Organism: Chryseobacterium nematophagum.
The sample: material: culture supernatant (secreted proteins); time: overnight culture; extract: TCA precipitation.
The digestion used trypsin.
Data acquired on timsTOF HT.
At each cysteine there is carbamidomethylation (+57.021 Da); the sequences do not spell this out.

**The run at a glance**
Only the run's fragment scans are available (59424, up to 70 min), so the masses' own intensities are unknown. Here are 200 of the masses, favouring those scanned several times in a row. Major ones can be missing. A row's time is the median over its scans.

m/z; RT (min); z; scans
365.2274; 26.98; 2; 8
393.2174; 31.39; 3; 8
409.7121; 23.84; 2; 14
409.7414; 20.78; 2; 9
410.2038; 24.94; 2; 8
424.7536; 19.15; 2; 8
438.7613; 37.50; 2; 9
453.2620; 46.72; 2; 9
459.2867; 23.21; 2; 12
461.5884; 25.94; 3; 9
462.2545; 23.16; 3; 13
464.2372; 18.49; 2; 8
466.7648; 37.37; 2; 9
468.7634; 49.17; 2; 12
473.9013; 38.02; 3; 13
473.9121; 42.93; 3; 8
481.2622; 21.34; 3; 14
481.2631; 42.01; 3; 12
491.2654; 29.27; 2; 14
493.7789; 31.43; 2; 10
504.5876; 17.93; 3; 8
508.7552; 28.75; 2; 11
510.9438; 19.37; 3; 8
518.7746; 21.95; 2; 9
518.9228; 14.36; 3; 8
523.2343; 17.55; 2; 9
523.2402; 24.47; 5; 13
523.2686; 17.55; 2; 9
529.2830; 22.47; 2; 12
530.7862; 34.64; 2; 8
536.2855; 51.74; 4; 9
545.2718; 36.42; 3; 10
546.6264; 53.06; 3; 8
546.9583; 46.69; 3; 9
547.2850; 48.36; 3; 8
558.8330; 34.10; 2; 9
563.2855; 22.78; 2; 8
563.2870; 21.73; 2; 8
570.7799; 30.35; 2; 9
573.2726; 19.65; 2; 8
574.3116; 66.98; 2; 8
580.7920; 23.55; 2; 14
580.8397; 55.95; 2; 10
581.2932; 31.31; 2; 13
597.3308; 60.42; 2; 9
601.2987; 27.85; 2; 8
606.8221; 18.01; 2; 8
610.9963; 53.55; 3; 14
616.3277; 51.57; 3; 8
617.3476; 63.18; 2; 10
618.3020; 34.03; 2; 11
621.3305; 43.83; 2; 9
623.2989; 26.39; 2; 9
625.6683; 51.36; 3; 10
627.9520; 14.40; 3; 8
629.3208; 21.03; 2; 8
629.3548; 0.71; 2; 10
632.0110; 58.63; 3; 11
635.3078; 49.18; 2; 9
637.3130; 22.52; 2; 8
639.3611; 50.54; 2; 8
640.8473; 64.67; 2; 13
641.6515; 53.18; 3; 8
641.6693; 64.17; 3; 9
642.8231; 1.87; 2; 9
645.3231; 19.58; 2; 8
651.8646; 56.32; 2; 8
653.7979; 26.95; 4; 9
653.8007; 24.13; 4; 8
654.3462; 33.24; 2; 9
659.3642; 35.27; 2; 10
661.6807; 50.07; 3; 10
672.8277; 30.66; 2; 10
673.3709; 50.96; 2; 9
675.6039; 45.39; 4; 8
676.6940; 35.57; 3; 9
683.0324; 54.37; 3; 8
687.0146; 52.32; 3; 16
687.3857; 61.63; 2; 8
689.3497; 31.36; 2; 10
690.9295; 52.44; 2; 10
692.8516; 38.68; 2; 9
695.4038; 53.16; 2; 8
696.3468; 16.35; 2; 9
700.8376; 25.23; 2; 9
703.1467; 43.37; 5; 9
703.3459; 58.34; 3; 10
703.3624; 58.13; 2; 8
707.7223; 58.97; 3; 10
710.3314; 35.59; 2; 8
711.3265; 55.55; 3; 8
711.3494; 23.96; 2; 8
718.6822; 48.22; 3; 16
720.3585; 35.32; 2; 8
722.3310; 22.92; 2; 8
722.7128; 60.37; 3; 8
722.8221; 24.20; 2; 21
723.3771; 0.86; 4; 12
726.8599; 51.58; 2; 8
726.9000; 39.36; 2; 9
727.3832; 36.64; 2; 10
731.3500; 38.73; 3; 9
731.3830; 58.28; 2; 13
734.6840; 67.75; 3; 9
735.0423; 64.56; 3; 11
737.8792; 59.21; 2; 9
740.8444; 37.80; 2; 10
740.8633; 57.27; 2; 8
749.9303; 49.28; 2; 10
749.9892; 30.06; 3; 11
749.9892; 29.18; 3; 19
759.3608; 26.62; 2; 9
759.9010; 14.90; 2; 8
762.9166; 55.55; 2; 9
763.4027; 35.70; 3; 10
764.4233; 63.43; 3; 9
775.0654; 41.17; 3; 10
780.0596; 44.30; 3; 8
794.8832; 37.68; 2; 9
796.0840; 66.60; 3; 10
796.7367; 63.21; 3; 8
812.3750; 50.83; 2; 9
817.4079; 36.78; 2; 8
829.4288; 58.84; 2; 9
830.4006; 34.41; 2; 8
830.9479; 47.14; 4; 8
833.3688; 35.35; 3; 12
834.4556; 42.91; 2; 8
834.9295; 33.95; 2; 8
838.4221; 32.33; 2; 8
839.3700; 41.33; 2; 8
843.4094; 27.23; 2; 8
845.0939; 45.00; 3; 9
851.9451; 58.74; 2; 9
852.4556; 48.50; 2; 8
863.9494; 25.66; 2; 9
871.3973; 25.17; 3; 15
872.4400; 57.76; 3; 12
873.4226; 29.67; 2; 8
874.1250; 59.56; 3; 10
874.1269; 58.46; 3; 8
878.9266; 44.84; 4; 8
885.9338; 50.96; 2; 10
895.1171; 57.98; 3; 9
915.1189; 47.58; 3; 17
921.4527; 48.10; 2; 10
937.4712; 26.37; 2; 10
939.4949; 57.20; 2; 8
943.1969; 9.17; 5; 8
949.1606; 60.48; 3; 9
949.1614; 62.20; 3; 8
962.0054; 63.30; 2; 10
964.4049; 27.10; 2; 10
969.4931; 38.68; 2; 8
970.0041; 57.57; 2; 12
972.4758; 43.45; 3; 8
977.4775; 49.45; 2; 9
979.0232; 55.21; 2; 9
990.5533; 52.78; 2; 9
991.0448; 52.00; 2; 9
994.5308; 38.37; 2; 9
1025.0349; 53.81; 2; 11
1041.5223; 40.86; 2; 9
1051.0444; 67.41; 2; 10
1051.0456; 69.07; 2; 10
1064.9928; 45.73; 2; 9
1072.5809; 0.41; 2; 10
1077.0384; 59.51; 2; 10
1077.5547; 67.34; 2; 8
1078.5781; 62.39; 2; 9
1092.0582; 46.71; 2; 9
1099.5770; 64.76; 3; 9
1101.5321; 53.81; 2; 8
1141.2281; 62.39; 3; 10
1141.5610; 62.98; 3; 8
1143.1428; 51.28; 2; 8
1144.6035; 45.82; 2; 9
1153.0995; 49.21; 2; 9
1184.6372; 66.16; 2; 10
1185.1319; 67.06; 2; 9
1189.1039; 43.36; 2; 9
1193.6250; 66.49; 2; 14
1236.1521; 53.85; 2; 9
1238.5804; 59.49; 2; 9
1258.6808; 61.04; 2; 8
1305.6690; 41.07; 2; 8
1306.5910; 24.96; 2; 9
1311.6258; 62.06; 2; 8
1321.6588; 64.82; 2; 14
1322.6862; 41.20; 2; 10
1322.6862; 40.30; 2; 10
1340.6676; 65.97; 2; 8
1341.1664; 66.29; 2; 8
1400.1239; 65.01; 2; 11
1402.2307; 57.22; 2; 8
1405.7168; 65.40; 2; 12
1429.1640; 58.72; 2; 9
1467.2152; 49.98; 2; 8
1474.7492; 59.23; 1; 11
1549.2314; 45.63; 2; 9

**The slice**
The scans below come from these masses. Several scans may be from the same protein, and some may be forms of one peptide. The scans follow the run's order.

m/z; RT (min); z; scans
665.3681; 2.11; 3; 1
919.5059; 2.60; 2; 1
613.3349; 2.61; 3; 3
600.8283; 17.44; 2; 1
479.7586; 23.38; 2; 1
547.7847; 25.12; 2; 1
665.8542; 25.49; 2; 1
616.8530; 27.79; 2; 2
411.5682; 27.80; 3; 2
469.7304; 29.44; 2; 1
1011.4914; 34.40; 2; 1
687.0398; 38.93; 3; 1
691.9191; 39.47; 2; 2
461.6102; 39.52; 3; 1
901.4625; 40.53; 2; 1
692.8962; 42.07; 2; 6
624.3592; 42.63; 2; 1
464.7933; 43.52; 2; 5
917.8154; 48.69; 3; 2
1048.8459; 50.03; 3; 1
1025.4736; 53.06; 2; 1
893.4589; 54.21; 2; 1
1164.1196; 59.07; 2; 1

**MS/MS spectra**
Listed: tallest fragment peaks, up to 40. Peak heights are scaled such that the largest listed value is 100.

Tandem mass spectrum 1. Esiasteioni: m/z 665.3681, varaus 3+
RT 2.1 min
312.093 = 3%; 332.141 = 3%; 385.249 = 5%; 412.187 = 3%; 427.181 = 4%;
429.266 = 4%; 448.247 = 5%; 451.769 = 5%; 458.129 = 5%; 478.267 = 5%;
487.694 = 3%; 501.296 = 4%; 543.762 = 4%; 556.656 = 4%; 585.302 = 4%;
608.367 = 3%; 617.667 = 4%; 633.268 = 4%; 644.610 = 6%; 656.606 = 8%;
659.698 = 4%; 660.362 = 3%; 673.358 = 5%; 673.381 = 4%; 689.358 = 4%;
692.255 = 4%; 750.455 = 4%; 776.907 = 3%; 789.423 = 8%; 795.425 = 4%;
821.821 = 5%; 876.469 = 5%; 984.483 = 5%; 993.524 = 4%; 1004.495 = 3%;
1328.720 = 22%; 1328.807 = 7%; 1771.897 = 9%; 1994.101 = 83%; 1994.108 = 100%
Peak assignments: 993.524 = y(8), 789.423 = y(13)++, 501.296 = b(8)++, 673.358 = b(11)++, 659.698 = p-NH3+++, 1994.101 = p
Candidate peptides: {"RIFEKLDVENTIEIFK": "low"}

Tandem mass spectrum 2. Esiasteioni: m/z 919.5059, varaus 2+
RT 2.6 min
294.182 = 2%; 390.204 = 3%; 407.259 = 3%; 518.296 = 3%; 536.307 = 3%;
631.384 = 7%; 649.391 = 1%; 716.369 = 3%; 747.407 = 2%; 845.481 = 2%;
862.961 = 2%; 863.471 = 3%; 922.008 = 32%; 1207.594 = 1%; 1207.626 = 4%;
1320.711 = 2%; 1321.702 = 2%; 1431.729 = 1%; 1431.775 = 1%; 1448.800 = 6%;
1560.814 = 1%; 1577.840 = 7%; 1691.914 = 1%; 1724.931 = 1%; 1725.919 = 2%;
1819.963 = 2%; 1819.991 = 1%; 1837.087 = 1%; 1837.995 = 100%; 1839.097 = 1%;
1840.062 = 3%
Peak assignments: 294.182 = y(2), 407.259 = y(3), 536.307 = y(4), 649.391 = y(5), 1207.626 = y(10), 1320.711 = y(11), 1448.800 = y(12), 1577.840 = y(13), 1724.931 = y(14), 862.961 = y(14)++, 390.204 = b(3), 518.296 = b(4), 631.384 = b(5), 845.481 = b(7), 1431.729 = b(12), 716.369 = b(12)++, 1691.914 = b(14), 1431.775 = y(12)-NH3, 1560.814 = y(13)-NH3, 1837.995 = p
Candidate peptides: {"IFEKLDVENTIEIFK": "high"}

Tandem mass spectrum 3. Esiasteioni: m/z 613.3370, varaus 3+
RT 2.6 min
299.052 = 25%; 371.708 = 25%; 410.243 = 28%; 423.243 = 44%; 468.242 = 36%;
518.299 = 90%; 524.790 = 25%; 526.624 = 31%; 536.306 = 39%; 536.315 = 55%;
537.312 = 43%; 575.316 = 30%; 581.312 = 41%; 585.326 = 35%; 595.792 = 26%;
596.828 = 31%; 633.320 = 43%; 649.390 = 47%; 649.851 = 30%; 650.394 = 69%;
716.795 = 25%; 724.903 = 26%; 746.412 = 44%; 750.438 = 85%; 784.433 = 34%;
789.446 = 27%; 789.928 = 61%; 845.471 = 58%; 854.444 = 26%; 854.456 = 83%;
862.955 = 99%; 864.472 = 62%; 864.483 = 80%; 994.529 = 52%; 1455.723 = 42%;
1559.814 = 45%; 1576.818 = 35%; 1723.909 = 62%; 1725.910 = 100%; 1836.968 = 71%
Same neutral mass as scan 2, in a different charge state and at about the same time. The peaks in common include that scan's b(4), b(7), y(4), y(5) and y(14)++.
Peak assignments: 536.306 = y(4), 649.390 = y(5), 750.438 = y(6), 864.483 = y(7), 724.903 = y(12)++, 862.955 = y(14)++, 518.299 = b(4), 746.412 = b(6), 845.471 = b(7), 423.243 = b(7)++, 595.792 = y(10)-NH3++, 1559.814 = y(13)-H2O, 854.444 = y(14)-NH3++
Candidate peptides: {"IFEKLDVENTIEIFK": "high"}

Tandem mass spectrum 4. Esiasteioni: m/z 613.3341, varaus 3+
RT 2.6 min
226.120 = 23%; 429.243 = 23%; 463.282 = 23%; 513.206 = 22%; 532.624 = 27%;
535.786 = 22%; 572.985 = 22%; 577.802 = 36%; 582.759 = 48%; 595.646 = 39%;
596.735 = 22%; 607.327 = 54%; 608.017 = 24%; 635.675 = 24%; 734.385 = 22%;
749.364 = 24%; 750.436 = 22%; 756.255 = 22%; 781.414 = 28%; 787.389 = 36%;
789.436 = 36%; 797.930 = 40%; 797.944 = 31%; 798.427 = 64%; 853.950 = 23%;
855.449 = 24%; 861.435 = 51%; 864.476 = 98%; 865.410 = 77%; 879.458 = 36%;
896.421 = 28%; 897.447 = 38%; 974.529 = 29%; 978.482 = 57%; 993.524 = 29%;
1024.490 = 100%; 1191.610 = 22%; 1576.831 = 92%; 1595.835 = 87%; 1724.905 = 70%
Peak assignments: 750.436 = y(6), 864.476 = y(7), 993.524 = y(8), 789.436 = y(13)++, 1724.905 = y(14), 974.529 = b(8), 853.950 = y(14)-H2O++, 535.786 = b(9)-H2O++, 607.327 = p-H2O+++
Candidate peptides: {"IFEKLDVENTIEIFK": "fairly high"}

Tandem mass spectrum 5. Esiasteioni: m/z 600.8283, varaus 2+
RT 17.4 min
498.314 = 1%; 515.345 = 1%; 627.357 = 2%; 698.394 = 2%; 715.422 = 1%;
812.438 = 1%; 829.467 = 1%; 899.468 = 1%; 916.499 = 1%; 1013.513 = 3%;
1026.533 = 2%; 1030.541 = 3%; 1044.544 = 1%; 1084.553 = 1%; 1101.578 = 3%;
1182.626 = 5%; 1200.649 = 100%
Peak assignments: 515.345 = y(4), 715.422 = y(6), 829.467 = y(7), 916.499 = y(8), 1030.541 = y(9), 1101.578 = y(10), 1026.533 = b(10), 498.314 = y(4)-NH3, 627.357 = y(5)-NH3, 698.394 = y(6)-NH3, 812.438 = y(7)-NH3, 899.468 = y(8)-NH3, 1013.513 = y(9)-NH3, 1084.553 = y(10)-NH3, 1200.649 = p
Candidate peptides: {"VANSNAEALRR": "high"}

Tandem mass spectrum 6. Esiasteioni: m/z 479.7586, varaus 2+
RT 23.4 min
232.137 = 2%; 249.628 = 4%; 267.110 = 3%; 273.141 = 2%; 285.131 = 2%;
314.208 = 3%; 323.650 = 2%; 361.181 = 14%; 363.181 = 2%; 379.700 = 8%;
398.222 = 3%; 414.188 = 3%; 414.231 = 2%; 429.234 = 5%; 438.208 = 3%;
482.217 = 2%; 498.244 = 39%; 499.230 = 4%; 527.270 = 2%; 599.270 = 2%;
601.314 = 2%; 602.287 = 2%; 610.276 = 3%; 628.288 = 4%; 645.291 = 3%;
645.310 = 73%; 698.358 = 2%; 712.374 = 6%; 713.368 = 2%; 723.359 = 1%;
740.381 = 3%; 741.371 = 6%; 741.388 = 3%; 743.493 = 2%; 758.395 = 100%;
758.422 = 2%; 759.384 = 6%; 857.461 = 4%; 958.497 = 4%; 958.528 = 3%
Peak assignments: 232.137 = y(2), 361.181 = y(3), 498.244 = y(4), 249.628 = y(4)++, 645.310 = y(5), 758.395 = y(6), 379.700 = y(6)++, 857.461 = y(7), 429.234 = y(7)++, 314.208 = b(3), 628.288 = y(5)-NH3, 740.381 = y(6)-H2O, 741.371 = y(6)-NH3, 267.110 = int. HE
Candidate peptides: {"TVLFHEGR": "high"}

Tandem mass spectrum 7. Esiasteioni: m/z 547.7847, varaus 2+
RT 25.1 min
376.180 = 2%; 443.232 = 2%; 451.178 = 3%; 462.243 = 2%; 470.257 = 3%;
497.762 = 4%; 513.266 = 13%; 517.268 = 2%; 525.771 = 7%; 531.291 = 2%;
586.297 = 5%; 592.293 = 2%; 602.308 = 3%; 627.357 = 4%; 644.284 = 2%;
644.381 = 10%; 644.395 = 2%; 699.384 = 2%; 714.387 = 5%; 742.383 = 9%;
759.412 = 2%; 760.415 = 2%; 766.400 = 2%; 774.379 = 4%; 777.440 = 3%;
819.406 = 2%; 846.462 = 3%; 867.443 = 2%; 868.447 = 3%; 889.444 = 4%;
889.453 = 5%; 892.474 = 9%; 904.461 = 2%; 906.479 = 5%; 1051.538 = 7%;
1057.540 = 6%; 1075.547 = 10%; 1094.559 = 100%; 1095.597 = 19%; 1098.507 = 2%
Peak assignments: 531.291 = y(4), 644.381 = y(5), 759.412 = y(6), 906.479 = y(7), 451.178 = b(4), 443.232 = y(3)-NH3, 627.357 = y(5)-NH3, 742.383 = y(6)-NH3, 889.453 = y(7)-NH3, 1094.559 = p
Candidate peptides: {"TSFDLAERR": "high"}

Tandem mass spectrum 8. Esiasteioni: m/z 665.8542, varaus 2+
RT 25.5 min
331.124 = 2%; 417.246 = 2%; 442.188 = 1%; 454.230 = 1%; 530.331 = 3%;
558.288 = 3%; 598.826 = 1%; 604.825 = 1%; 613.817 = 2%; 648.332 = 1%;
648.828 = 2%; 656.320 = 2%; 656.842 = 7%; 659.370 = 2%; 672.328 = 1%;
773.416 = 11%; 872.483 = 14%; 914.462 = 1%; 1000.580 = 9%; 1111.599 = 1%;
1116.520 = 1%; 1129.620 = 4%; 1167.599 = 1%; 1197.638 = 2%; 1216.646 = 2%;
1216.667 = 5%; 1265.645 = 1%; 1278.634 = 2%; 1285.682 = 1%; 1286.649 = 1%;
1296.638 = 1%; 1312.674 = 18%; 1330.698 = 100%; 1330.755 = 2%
Peak assignments: 417.246 = y(3), 530.331 = y(4), 659.370 = y(5), 773.416 = y(6), 872.483 = y(7), 1000.580 = y(8), 1129.620 = y(9), 1216.646 = y(10), 331.124 = b(3), 558.288 = b(5), 672.328 = b(6), 914.462 = b(8), 1111.599 = y(9)-H2O, 442.188 = b(4)-NH3, 656.842 = p-H2O++, 1330.698 = p
Candidate peptides: {"NSEKVNEILER": "high"}

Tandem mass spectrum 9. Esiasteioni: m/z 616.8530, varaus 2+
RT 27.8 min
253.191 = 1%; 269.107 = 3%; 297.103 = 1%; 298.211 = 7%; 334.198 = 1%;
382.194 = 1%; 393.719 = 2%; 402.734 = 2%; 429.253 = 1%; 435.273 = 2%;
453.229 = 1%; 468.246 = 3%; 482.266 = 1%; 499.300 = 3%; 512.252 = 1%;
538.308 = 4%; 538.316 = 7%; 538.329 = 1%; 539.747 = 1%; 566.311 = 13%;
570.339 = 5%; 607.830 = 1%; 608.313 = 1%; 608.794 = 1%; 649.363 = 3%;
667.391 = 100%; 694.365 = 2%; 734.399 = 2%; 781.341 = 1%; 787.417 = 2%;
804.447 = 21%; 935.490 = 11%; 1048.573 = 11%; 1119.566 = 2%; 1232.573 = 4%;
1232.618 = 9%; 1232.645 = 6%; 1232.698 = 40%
Peak assignments: 499.300 = y(4), 570.339 = y(5), 667.391 = y(6), 334.198 = y(6)++, 804.447 = y(7), 402.734 = y(7)++, 935.490 = y(8), 468.246 = y(8)++, 1048.573 = y(9), 298.211 = b(3), 429.253 = b(4), 566.311 = b(5), 734.399 = b(7), 482.266 = y(4)-NH3, 787.417 = y(7)-NH3, 538.316 = a(5), 1232.698 = p, 269.107 = int. MH, 382.194 = int. IMH
Candidate peptides: {"AIIMHPAPINR": "high"}

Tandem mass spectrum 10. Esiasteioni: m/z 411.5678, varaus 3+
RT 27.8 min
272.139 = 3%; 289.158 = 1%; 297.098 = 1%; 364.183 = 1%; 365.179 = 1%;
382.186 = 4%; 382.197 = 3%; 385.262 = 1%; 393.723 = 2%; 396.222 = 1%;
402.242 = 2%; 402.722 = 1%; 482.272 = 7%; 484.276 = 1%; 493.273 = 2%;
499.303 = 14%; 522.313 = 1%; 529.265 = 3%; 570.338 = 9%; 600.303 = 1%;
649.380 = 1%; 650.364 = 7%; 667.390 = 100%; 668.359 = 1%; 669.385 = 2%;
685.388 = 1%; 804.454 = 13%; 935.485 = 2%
Same neutral mass as scan 9, at another charge and at about the same time. Shared peaks include that scan's y(4), y(5), y(6), y(7) and y(8).
Peak assignments: 289.158 = y(2), 402.242 = y(3), 499.303 = y(4), 570.338 = y(5), 667.390 = y(6), 804.454 = y(7), 402.722 = y(7)++, 935.485 = y(8), 272.139 = y(2)-NH3, 482.272 = y(4)-NH3, 650.364 = y(6)-NH3, 396.222 = int. APIN, 493.273 = int. PAPIN
Candidate peptides: {"AIIMHPAPINR": "high"}

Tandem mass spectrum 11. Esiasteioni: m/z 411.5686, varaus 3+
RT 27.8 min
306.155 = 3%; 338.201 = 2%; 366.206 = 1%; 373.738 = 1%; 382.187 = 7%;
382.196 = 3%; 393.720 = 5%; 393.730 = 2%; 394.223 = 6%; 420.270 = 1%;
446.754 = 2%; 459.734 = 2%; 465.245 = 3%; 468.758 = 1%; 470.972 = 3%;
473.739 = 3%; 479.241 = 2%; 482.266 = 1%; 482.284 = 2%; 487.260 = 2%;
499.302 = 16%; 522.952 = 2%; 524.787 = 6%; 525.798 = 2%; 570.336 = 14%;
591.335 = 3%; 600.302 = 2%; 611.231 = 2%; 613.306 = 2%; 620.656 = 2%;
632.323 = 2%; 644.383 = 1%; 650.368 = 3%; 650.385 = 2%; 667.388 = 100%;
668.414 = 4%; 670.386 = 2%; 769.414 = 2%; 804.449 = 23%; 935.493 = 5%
Same precursor as scan 10 and at about the same time. Shared peaks include scan 10's y(4), y(5), y(6), y(7) and y(8).
Peak assignments: 499.302 = y(4), 570.336 = y(5), 667.388 = y(6), 804.449 = y(7), 935.493 = y(8), 524.787 = y(9)++, 482.266 = y(4)-NH3, 650.368 = y(6)-NH3, 459.734 = y(8)-NH3++, 306.155 = int. HPA, 479.241 = int. IMHP
Candidate peptides: {"AIIMHPAPINR": "high"}

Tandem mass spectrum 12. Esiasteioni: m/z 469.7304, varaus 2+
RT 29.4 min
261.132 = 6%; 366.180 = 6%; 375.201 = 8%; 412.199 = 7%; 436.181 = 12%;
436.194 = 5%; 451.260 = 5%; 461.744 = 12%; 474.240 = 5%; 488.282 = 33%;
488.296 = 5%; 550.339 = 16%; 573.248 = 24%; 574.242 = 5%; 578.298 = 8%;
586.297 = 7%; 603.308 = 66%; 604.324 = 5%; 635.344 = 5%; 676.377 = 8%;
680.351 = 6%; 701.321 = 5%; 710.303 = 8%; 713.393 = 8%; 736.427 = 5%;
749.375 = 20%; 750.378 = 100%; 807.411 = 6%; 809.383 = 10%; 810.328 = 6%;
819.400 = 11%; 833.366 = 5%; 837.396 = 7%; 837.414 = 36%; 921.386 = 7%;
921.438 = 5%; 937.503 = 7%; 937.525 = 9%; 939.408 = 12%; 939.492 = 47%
Relative to scan 7, the neutral mass is about 156.11 Da lighter. Shifted by that mass: that scan's y(5) to 488.282 (y(4) here), y(6) to 603.308 (y(5) here), y(7) to 750.378 (y(6) here).
Peak assignments: 375.201 = y(3), 488.282 = y(4), 603.308 = y(5), 750.378 = y(6), 837.414 = y(7), 819.400 = y(7)-H2O
Candidate peptides: {"TSFDLAER": "high"}

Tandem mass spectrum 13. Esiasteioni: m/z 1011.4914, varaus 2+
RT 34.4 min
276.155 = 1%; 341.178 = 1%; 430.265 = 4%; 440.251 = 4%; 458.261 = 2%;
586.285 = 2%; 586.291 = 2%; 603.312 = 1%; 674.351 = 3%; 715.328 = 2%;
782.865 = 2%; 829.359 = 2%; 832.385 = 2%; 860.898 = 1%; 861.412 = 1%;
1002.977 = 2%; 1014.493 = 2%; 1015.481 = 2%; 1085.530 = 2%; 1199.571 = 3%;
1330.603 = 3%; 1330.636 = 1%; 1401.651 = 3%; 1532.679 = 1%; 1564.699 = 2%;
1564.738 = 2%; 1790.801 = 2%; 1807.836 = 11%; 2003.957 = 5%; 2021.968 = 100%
Peak assignments: 276.155 = y(2), 586.285 = y(4), 715.328 = y(5), 829.359 = y(6), 1014.493 = y(8), 1085.530 = y(9), 1199.571 = y(10), 1330.603 = y(11), 1401.651 = y(12), 1564.699 = y(13), 782.865 = y(13)++, 832.385 = y(14)++, 860.898 = y(15)++, 1807.836 = y(16), 458.261 = b(5), 1790.801 = y(16)-NH3, 341.178 = b(4)-H2O, 440.251 = b(5)-H2O, 603.312 = b(6)-H2O, 674.351 = b(7)-H2O, 430.265 = a(5), 1002.977 = p-NH3++, 2021.968 = p
Candidate peptides: {"TISGVYAMNAGKNEYFEK": "high"}

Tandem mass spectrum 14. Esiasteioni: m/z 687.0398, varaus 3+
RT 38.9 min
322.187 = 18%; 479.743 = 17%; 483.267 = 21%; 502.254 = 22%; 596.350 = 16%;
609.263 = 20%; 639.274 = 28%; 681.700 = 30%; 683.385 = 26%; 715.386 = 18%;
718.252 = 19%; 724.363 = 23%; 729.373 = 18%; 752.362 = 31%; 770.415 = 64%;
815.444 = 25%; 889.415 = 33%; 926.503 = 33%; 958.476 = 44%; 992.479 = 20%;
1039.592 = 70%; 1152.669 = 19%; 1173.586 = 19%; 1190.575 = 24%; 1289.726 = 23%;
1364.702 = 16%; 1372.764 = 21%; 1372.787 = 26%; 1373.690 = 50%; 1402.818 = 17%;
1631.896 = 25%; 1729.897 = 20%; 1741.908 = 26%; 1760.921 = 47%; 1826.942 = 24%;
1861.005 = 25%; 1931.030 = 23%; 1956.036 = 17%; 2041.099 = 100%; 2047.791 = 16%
Peak assignments: 483.267 = y(5), 596.350 = y(6), 683.385 = y(7), 770.415 = y(8), 926.503 = y(10), 1039.592 = y(11), 1152.669 = y(12), 1289.726 = y(13), 1402.818 = y(14), 1631.896 = y(16), 1760.921 = y(17), 1931.030 = y(19), 639.274 = b(6)-H2O, 752.362 = b(7)-H2O, 889.415 = b(8)-H2O, 1173.586 = b(11)-NH3, 815.444 = b(16)-H2O++
Candidate peptides: {"QAVENDIHILGVSSLAAGHK": "high"}

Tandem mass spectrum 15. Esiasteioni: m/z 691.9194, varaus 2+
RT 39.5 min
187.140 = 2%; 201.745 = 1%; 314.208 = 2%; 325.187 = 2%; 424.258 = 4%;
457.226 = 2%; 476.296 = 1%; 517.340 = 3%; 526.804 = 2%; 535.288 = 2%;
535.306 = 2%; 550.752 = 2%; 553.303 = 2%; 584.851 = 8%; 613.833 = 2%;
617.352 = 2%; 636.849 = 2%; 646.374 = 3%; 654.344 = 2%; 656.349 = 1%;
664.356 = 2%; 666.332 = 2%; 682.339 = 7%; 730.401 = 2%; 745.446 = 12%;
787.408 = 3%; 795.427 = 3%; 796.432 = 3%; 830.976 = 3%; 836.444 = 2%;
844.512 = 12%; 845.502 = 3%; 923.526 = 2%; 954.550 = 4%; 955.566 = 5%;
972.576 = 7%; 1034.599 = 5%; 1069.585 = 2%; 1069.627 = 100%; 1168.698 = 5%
Peak assignments: 517.340 = y(4), 646.374 = y(5), 745.446 = y(6), 844.512 = y(7), 972.576 = y(8), 1069.627 = y(9), 1168.698 = y(10), 584.851 = y(10)++, 314.208 = b(3), 954.550 = y(8)-H2O, 526.804 = y(9)-NH3++, 187.140 = a(2), 325.187 = int. VPQ, 424.258 = int. VPQV, 553.303 = int. PQVVE, 682.339 = int. PQVVEE
Candidate peptides: {"TLVPQVVEELKK": "high"}

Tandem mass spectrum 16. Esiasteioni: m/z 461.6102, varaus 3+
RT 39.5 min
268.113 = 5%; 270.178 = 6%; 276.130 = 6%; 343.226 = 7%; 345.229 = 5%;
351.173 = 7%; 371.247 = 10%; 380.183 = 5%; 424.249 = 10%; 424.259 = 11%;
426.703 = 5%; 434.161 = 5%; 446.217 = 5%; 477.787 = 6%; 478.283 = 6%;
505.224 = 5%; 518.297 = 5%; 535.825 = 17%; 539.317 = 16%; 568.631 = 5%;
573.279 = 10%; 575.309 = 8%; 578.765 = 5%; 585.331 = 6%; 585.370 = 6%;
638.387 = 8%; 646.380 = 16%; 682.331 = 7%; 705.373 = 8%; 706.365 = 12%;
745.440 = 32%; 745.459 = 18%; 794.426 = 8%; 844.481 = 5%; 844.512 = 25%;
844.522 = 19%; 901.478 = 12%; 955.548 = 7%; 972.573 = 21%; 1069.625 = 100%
The same neutral mass as scan 15, in a different charge state and at about the same time. Recurring here: scan 15's y(5), y(6), y(7), y(8) and y(9).
Peak assignments: 646.380 = y(5), 745.440 = y(6), 844.512 = y(7), 972.573 = y(8), 1069.625 = y(9), 539.317 = b(5), 638.387 = b(6), 955.548 = y(8)-NH3, 477.787 = y(8)-H2O++, 478.283 = y(8)-NH3++
Candidate peptides: {"TLVPQVVEELKK": "fairly high"}

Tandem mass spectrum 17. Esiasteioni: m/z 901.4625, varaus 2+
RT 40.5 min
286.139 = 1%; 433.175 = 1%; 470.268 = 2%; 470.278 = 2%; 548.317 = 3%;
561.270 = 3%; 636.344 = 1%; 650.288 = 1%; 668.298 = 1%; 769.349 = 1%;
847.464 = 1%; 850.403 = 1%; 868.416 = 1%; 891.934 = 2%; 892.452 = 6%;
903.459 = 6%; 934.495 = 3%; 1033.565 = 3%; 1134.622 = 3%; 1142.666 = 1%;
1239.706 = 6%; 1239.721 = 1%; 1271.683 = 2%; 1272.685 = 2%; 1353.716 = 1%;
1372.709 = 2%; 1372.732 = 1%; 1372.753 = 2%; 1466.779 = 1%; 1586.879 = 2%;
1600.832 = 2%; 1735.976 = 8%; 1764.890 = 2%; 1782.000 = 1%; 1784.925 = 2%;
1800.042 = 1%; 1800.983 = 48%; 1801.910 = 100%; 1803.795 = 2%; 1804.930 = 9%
Peak assignments: 548.317 = y(4), 847.464 = y(7), 934.495 = y(8), 1033.565 = y(9), 1134.622 = y(10), 1271.683 = y(11), 636.344 = y(11)++, 1372.732 = y(12), 1600.832 = y(14), 668.298 = b(6), 769.349 = b(7), 868.416 = b(8), 650.288 = b(6)-H2O, 850.403 = b(8)-H2O, 892.452 = p-H2O++, 1801.910 = p, 1272.685 = y(11) isotope
Candidate peptides: {"NSDLTHTVSGIEPYLR": "fairly high"}

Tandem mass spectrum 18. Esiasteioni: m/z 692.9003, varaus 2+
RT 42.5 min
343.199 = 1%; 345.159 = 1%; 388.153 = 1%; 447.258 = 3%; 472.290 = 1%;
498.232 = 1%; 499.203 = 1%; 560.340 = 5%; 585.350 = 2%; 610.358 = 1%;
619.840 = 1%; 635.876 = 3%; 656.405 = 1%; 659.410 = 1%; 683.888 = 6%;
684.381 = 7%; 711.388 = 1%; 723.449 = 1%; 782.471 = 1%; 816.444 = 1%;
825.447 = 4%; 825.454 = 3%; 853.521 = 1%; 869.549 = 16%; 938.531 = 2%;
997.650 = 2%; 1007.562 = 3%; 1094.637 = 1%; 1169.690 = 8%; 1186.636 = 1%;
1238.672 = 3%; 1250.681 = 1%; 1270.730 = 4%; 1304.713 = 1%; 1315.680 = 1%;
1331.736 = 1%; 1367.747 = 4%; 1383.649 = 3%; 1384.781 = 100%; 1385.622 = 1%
Peak assignments: -
Candidate peptides: no confident match

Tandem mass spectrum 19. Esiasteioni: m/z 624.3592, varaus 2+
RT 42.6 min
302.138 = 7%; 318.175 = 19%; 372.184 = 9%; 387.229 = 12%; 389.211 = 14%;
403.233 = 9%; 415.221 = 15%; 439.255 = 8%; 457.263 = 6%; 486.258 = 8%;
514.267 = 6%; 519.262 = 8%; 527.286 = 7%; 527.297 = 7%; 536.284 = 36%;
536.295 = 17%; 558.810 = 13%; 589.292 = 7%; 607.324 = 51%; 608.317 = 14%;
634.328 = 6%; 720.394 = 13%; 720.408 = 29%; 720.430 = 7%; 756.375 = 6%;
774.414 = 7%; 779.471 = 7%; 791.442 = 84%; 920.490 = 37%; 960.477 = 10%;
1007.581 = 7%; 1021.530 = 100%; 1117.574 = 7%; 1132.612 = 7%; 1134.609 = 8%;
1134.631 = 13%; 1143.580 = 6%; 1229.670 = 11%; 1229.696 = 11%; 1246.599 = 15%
Peak assignments: 318.175 = y(3), 389.211 = y(4), 536.284 = y(5), 607.324 = y(6), 720.408 = y(7), 791.442 = y(8), 920.490 = y(9), 1021.530 = y(10), 1134.609 = y(11), 457.263 = b(4), 372.184 = y(4)-NH3, 519.262 = y(5)-NH3, 774.414 = y(8)-NH3, 1117.574 = y(11)-NH3, 558.810 = y(11)-H2O++, 439.255 = b(4)-H2O, 403.233 = int. ALAF, 415.221 = int. LTEA
Candidate peptides: {"ILTEALAFANGK": "high"}

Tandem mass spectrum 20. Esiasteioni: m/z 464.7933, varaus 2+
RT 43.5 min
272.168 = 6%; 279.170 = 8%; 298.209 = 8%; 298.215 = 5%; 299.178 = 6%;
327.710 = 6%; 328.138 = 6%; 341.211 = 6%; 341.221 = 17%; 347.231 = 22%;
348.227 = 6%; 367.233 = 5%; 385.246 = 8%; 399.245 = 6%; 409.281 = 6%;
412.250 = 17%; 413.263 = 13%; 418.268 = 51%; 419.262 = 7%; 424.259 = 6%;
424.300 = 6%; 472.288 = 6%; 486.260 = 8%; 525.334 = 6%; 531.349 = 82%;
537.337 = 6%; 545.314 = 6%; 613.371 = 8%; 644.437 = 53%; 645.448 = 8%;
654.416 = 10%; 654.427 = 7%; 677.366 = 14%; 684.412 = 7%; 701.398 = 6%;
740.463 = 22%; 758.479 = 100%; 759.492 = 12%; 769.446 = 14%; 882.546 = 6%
Peak assignments: 347.231 = y(3), 418.268 = y(4), 531.349 = y(5), 644.437 = y(6), 758.479 = y(7), 740.463 = y(7)-H2O, 298.215 = int. ILA, 341.221 = int. LNI, 385.246 = int. LALS
Candidate peptides: {"GLNILALSK": "high"}

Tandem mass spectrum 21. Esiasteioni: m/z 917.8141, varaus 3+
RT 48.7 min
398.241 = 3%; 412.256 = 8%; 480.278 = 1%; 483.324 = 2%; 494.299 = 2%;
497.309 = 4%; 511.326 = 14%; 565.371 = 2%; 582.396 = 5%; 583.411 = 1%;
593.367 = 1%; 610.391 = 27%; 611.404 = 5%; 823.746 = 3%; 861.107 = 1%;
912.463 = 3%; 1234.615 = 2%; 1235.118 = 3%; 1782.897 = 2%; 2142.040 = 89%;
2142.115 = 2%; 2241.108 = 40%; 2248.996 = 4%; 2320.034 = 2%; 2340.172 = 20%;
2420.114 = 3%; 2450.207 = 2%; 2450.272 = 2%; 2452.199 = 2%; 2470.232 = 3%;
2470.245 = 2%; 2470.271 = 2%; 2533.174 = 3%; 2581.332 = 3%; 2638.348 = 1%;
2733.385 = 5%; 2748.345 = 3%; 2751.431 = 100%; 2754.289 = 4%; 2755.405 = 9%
Peak assignments: 1782.897 = y(17), 2142.040 = y(20), 2241.108 = y(21), 2340.172 = y(22), 1234.615 = y(23)++, 2581.332 = y(24), 861.107 = y(24)+++, 2638.348 = y(25), 412.256 = b(4), 511.326 = b(5), 610.391 = b(6), 2450.207 = y(23)-H2O, 494.299 = b(5)-NH3, 593.367 = b(6)-NH3, 582.396 = a(6), 2751.431 = p, 398.241 = int. GLQV, 1235.118 = y(23)++ isotope
Candidate peptides: {"LGLQVVPFDAANSSVNKGESLYDTVK": "fairly high"}

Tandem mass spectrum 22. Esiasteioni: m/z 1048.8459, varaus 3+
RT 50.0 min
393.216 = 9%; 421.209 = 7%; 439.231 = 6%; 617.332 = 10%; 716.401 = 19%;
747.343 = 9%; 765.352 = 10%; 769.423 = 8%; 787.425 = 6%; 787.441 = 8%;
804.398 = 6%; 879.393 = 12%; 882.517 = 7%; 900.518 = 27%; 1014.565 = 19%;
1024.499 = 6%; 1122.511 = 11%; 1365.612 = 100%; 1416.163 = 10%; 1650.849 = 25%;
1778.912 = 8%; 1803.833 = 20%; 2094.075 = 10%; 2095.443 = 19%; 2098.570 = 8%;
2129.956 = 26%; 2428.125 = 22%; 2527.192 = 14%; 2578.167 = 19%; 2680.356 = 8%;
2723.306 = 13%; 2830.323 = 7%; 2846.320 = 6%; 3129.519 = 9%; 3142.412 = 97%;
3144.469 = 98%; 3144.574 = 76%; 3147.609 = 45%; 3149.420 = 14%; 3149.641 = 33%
Peak assignments: -
Candidate peptides: no confident match
Part of the spectrum fits: SLGYPVVAINPNDPNVQPEDGYQQMIER (3+, m/z 1048.51): 421.209 = b(4), 617.332 = b(6), 716.401 = b(7), 804.398 = y(6), 900.518 = b(9), 1014.565 = b(10), 1365.612 = y(11), 1650.849 = b(16), 1778.912 = b(17), 1803.833 = y(15), 2129.956 = y(18), 2428.125 = y(21), 2527.192 = y(22), 2723.306 = y(24)

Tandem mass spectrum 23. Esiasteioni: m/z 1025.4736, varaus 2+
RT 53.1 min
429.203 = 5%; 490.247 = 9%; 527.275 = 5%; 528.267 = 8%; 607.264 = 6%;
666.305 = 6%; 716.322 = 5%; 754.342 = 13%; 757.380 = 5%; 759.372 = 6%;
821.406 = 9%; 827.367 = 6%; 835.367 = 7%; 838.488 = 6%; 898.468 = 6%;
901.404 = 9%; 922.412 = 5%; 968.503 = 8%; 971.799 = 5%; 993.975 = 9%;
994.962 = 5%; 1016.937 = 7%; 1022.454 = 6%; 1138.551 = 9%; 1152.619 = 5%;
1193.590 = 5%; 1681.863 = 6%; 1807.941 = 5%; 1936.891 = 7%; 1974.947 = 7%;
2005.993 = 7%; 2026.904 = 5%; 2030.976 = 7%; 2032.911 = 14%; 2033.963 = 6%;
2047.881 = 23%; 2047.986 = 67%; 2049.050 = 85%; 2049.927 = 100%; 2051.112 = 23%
Peak assignments: 607.264 = y(5), 754.342 = y(6), 901.404 = y(7), 429.203 = b(4), 528.267 = b(5), 835.367 = b(7), 922.412 = b(8), 1016.937 = p-NH3++, 2049.927 = p
Candidate peptides: {"IEGEVFCSNLFFEDSTR": "fairly high"}

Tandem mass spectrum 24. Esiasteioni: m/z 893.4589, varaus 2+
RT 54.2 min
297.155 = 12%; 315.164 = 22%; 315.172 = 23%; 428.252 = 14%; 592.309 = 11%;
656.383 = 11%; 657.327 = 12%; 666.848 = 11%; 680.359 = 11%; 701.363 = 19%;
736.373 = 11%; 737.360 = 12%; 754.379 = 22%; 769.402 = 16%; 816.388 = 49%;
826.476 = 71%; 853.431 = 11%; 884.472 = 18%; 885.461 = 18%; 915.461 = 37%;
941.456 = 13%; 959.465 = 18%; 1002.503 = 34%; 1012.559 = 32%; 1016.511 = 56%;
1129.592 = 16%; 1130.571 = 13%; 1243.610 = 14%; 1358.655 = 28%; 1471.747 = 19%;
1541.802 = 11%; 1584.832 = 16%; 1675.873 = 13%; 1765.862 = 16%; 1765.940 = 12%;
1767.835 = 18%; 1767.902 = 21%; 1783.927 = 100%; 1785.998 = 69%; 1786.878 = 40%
Peak assignments: 701.363 = y(5), 816.388 = y(6), 915.461 = y(7), 1016.511 = y(8), 1129.592 = y(9), 1358.655 = y(11), 1471.747 = y(12), 736.373 = y(12)++, 1584.832 = y(13), 315.164 = b(3), 428.252 = b(4), 657.327 = b(6), 297.155 = b(3)-H2O, 853.431 = b(8)-H2O
Candidate peptides: {"NSLLNDLTVDSYYIR": "high"}

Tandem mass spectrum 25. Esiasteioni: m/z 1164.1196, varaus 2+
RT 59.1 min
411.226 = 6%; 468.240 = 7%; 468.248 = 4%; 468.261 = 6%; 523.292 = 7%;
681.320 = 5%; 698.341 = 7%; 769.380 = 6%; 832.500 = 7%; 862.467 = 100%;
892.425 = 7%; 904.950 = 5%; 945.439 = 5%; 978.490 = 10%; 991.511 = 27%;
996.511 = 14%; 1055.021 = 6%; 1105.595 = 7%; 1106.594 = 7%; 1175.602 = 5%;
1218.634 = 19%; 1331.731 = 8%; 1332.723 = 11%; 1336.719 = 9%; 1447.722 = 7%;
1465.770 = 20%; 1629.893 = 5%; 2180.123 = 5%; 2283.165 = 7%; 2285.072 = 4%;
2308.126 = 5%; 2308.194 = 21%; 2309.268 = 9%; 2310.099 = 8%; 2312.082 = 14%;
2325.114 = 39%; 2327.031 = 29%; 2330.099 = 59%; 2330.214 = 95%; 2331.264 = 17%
Peak assignments: 411.226 = y(3), 468.248 = y(4), 862.467 = y(8), 991.511 = y(9), 1218.634 = y(11), 1331.731 = y(12), 1629.893 = y(15), 698.341 = b(7), 769.380 = b(8), 996.511 = b(10), 1336.719 = b(13), 1465.770 = b(14), 681.320 = b(7)-NH3, 978.490 = b(10)-H2O
Candidate peptides: {"GNGNLEIANILNLEPPTVGTYK": "fairly high"}

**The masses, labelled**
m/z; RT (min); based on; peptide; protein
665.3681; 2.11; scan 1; RIFEKLDVENTIEIFK (uncertain); DNA-binding response regulator (A0A3M7LAK0), if the peptide is right
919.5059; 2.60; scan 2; IFEKLDVENTIEIFK; DNA-binding response regulator (A0A3M7LAK0)
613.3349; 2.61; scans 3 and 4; IFEKLDVENTIEIFK; DNA-binding response regulator (A0A3M7LAK0)
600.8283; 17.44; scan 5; VANSNAEALRR; pyrB
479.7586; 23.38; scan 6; TVLFHEGR; histidine kinase (A0A3M7L907)
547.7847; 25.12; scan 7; TSFDLAERR; pyrB
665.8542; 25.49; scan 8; NSEKVNEILER; methylmalonyl-CoA mutase (A0A3M7LD41)
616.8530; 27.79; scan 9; AIIMHPAPINR; pyrB
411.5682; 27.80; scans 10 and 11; AIIMHPAPINR; pyrB
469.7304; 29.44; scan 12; TSFDLAER; pyrB
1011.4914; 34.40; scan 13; TISGVYAMNAGKNEYFEK; methylmalonyl-CoA mutase (A0A3M7LD41)
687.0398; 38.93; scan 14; QAVENDIHILGVSSLAAGHK; methylmalonyl-CoA mutase (A0A3M7LD41)
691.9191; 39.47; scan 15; TLVPQVVEELKK; methylmalonyl-CoA mutase (A0A3M7LD41)
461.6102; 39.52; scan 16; TLVPQVVEELKK; methylmalonyl-CoA mutase (A0A3M7LD41)
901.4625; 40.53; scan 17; NSDLTHTVSGIEPYLR; methylmalonyl-CoA mutase (A0A3M7LD41)
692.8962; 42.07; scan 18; unknown; -
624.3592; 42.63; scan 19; ILTEALAFANGK; pyrB
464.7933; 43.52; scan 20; GLNILALSK; histidine kinase (A0A3M7L907)
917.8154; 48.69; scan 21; LGLQVVPFDAANSSVNKGESLYDTVK; pyrB
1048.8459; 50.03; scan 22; unknown; -
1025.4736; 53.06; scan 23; IEGEVFCSNLFFEDSTR; pyrB
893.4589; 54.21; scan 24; NSLLNDLTVDSYYIR; histidine kinase (A0A3M7L907)
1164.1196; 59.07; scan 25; GNGNLEIANILNLEPPTVGTYK; DNA-binding response regulator (A0A3M7LAK0)

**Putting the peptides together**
- Scans 2, 3, 4 and 25: 2 peptides of DNA-binding response regulator (D1632_06150, A0A3M7LAK0). These scans cover residues 160-181 and 184-198 of its 204 residues. Scan 1 may belong here too.
- Scans 5, 7, 9, 10, 11, 12, 19, 21 and 23: 7 peptides of Aspartate carbamoyltransferase (pyrB, A0A3M7LCR2). These scans cover residues 15-26, 30-46, 49-83, 157-167 and 243-253 of its 296 residues.
- Scans 6, 20 and 24: 3 peptides of histidine kinase (D1632_06145, A0A3M7L907). These scans cover residues 136-150, 206-213 and 293-301 of its 990 residues.
- Scans 8, 13, 14, 15, 16 and 17: 5 peptides of methylmalonyl-CoA mutase (D1632_01210, A0A3M7LD41). These scans cover residues 42-57, 490-500, 546-563 and 624-655 of its 705 residues.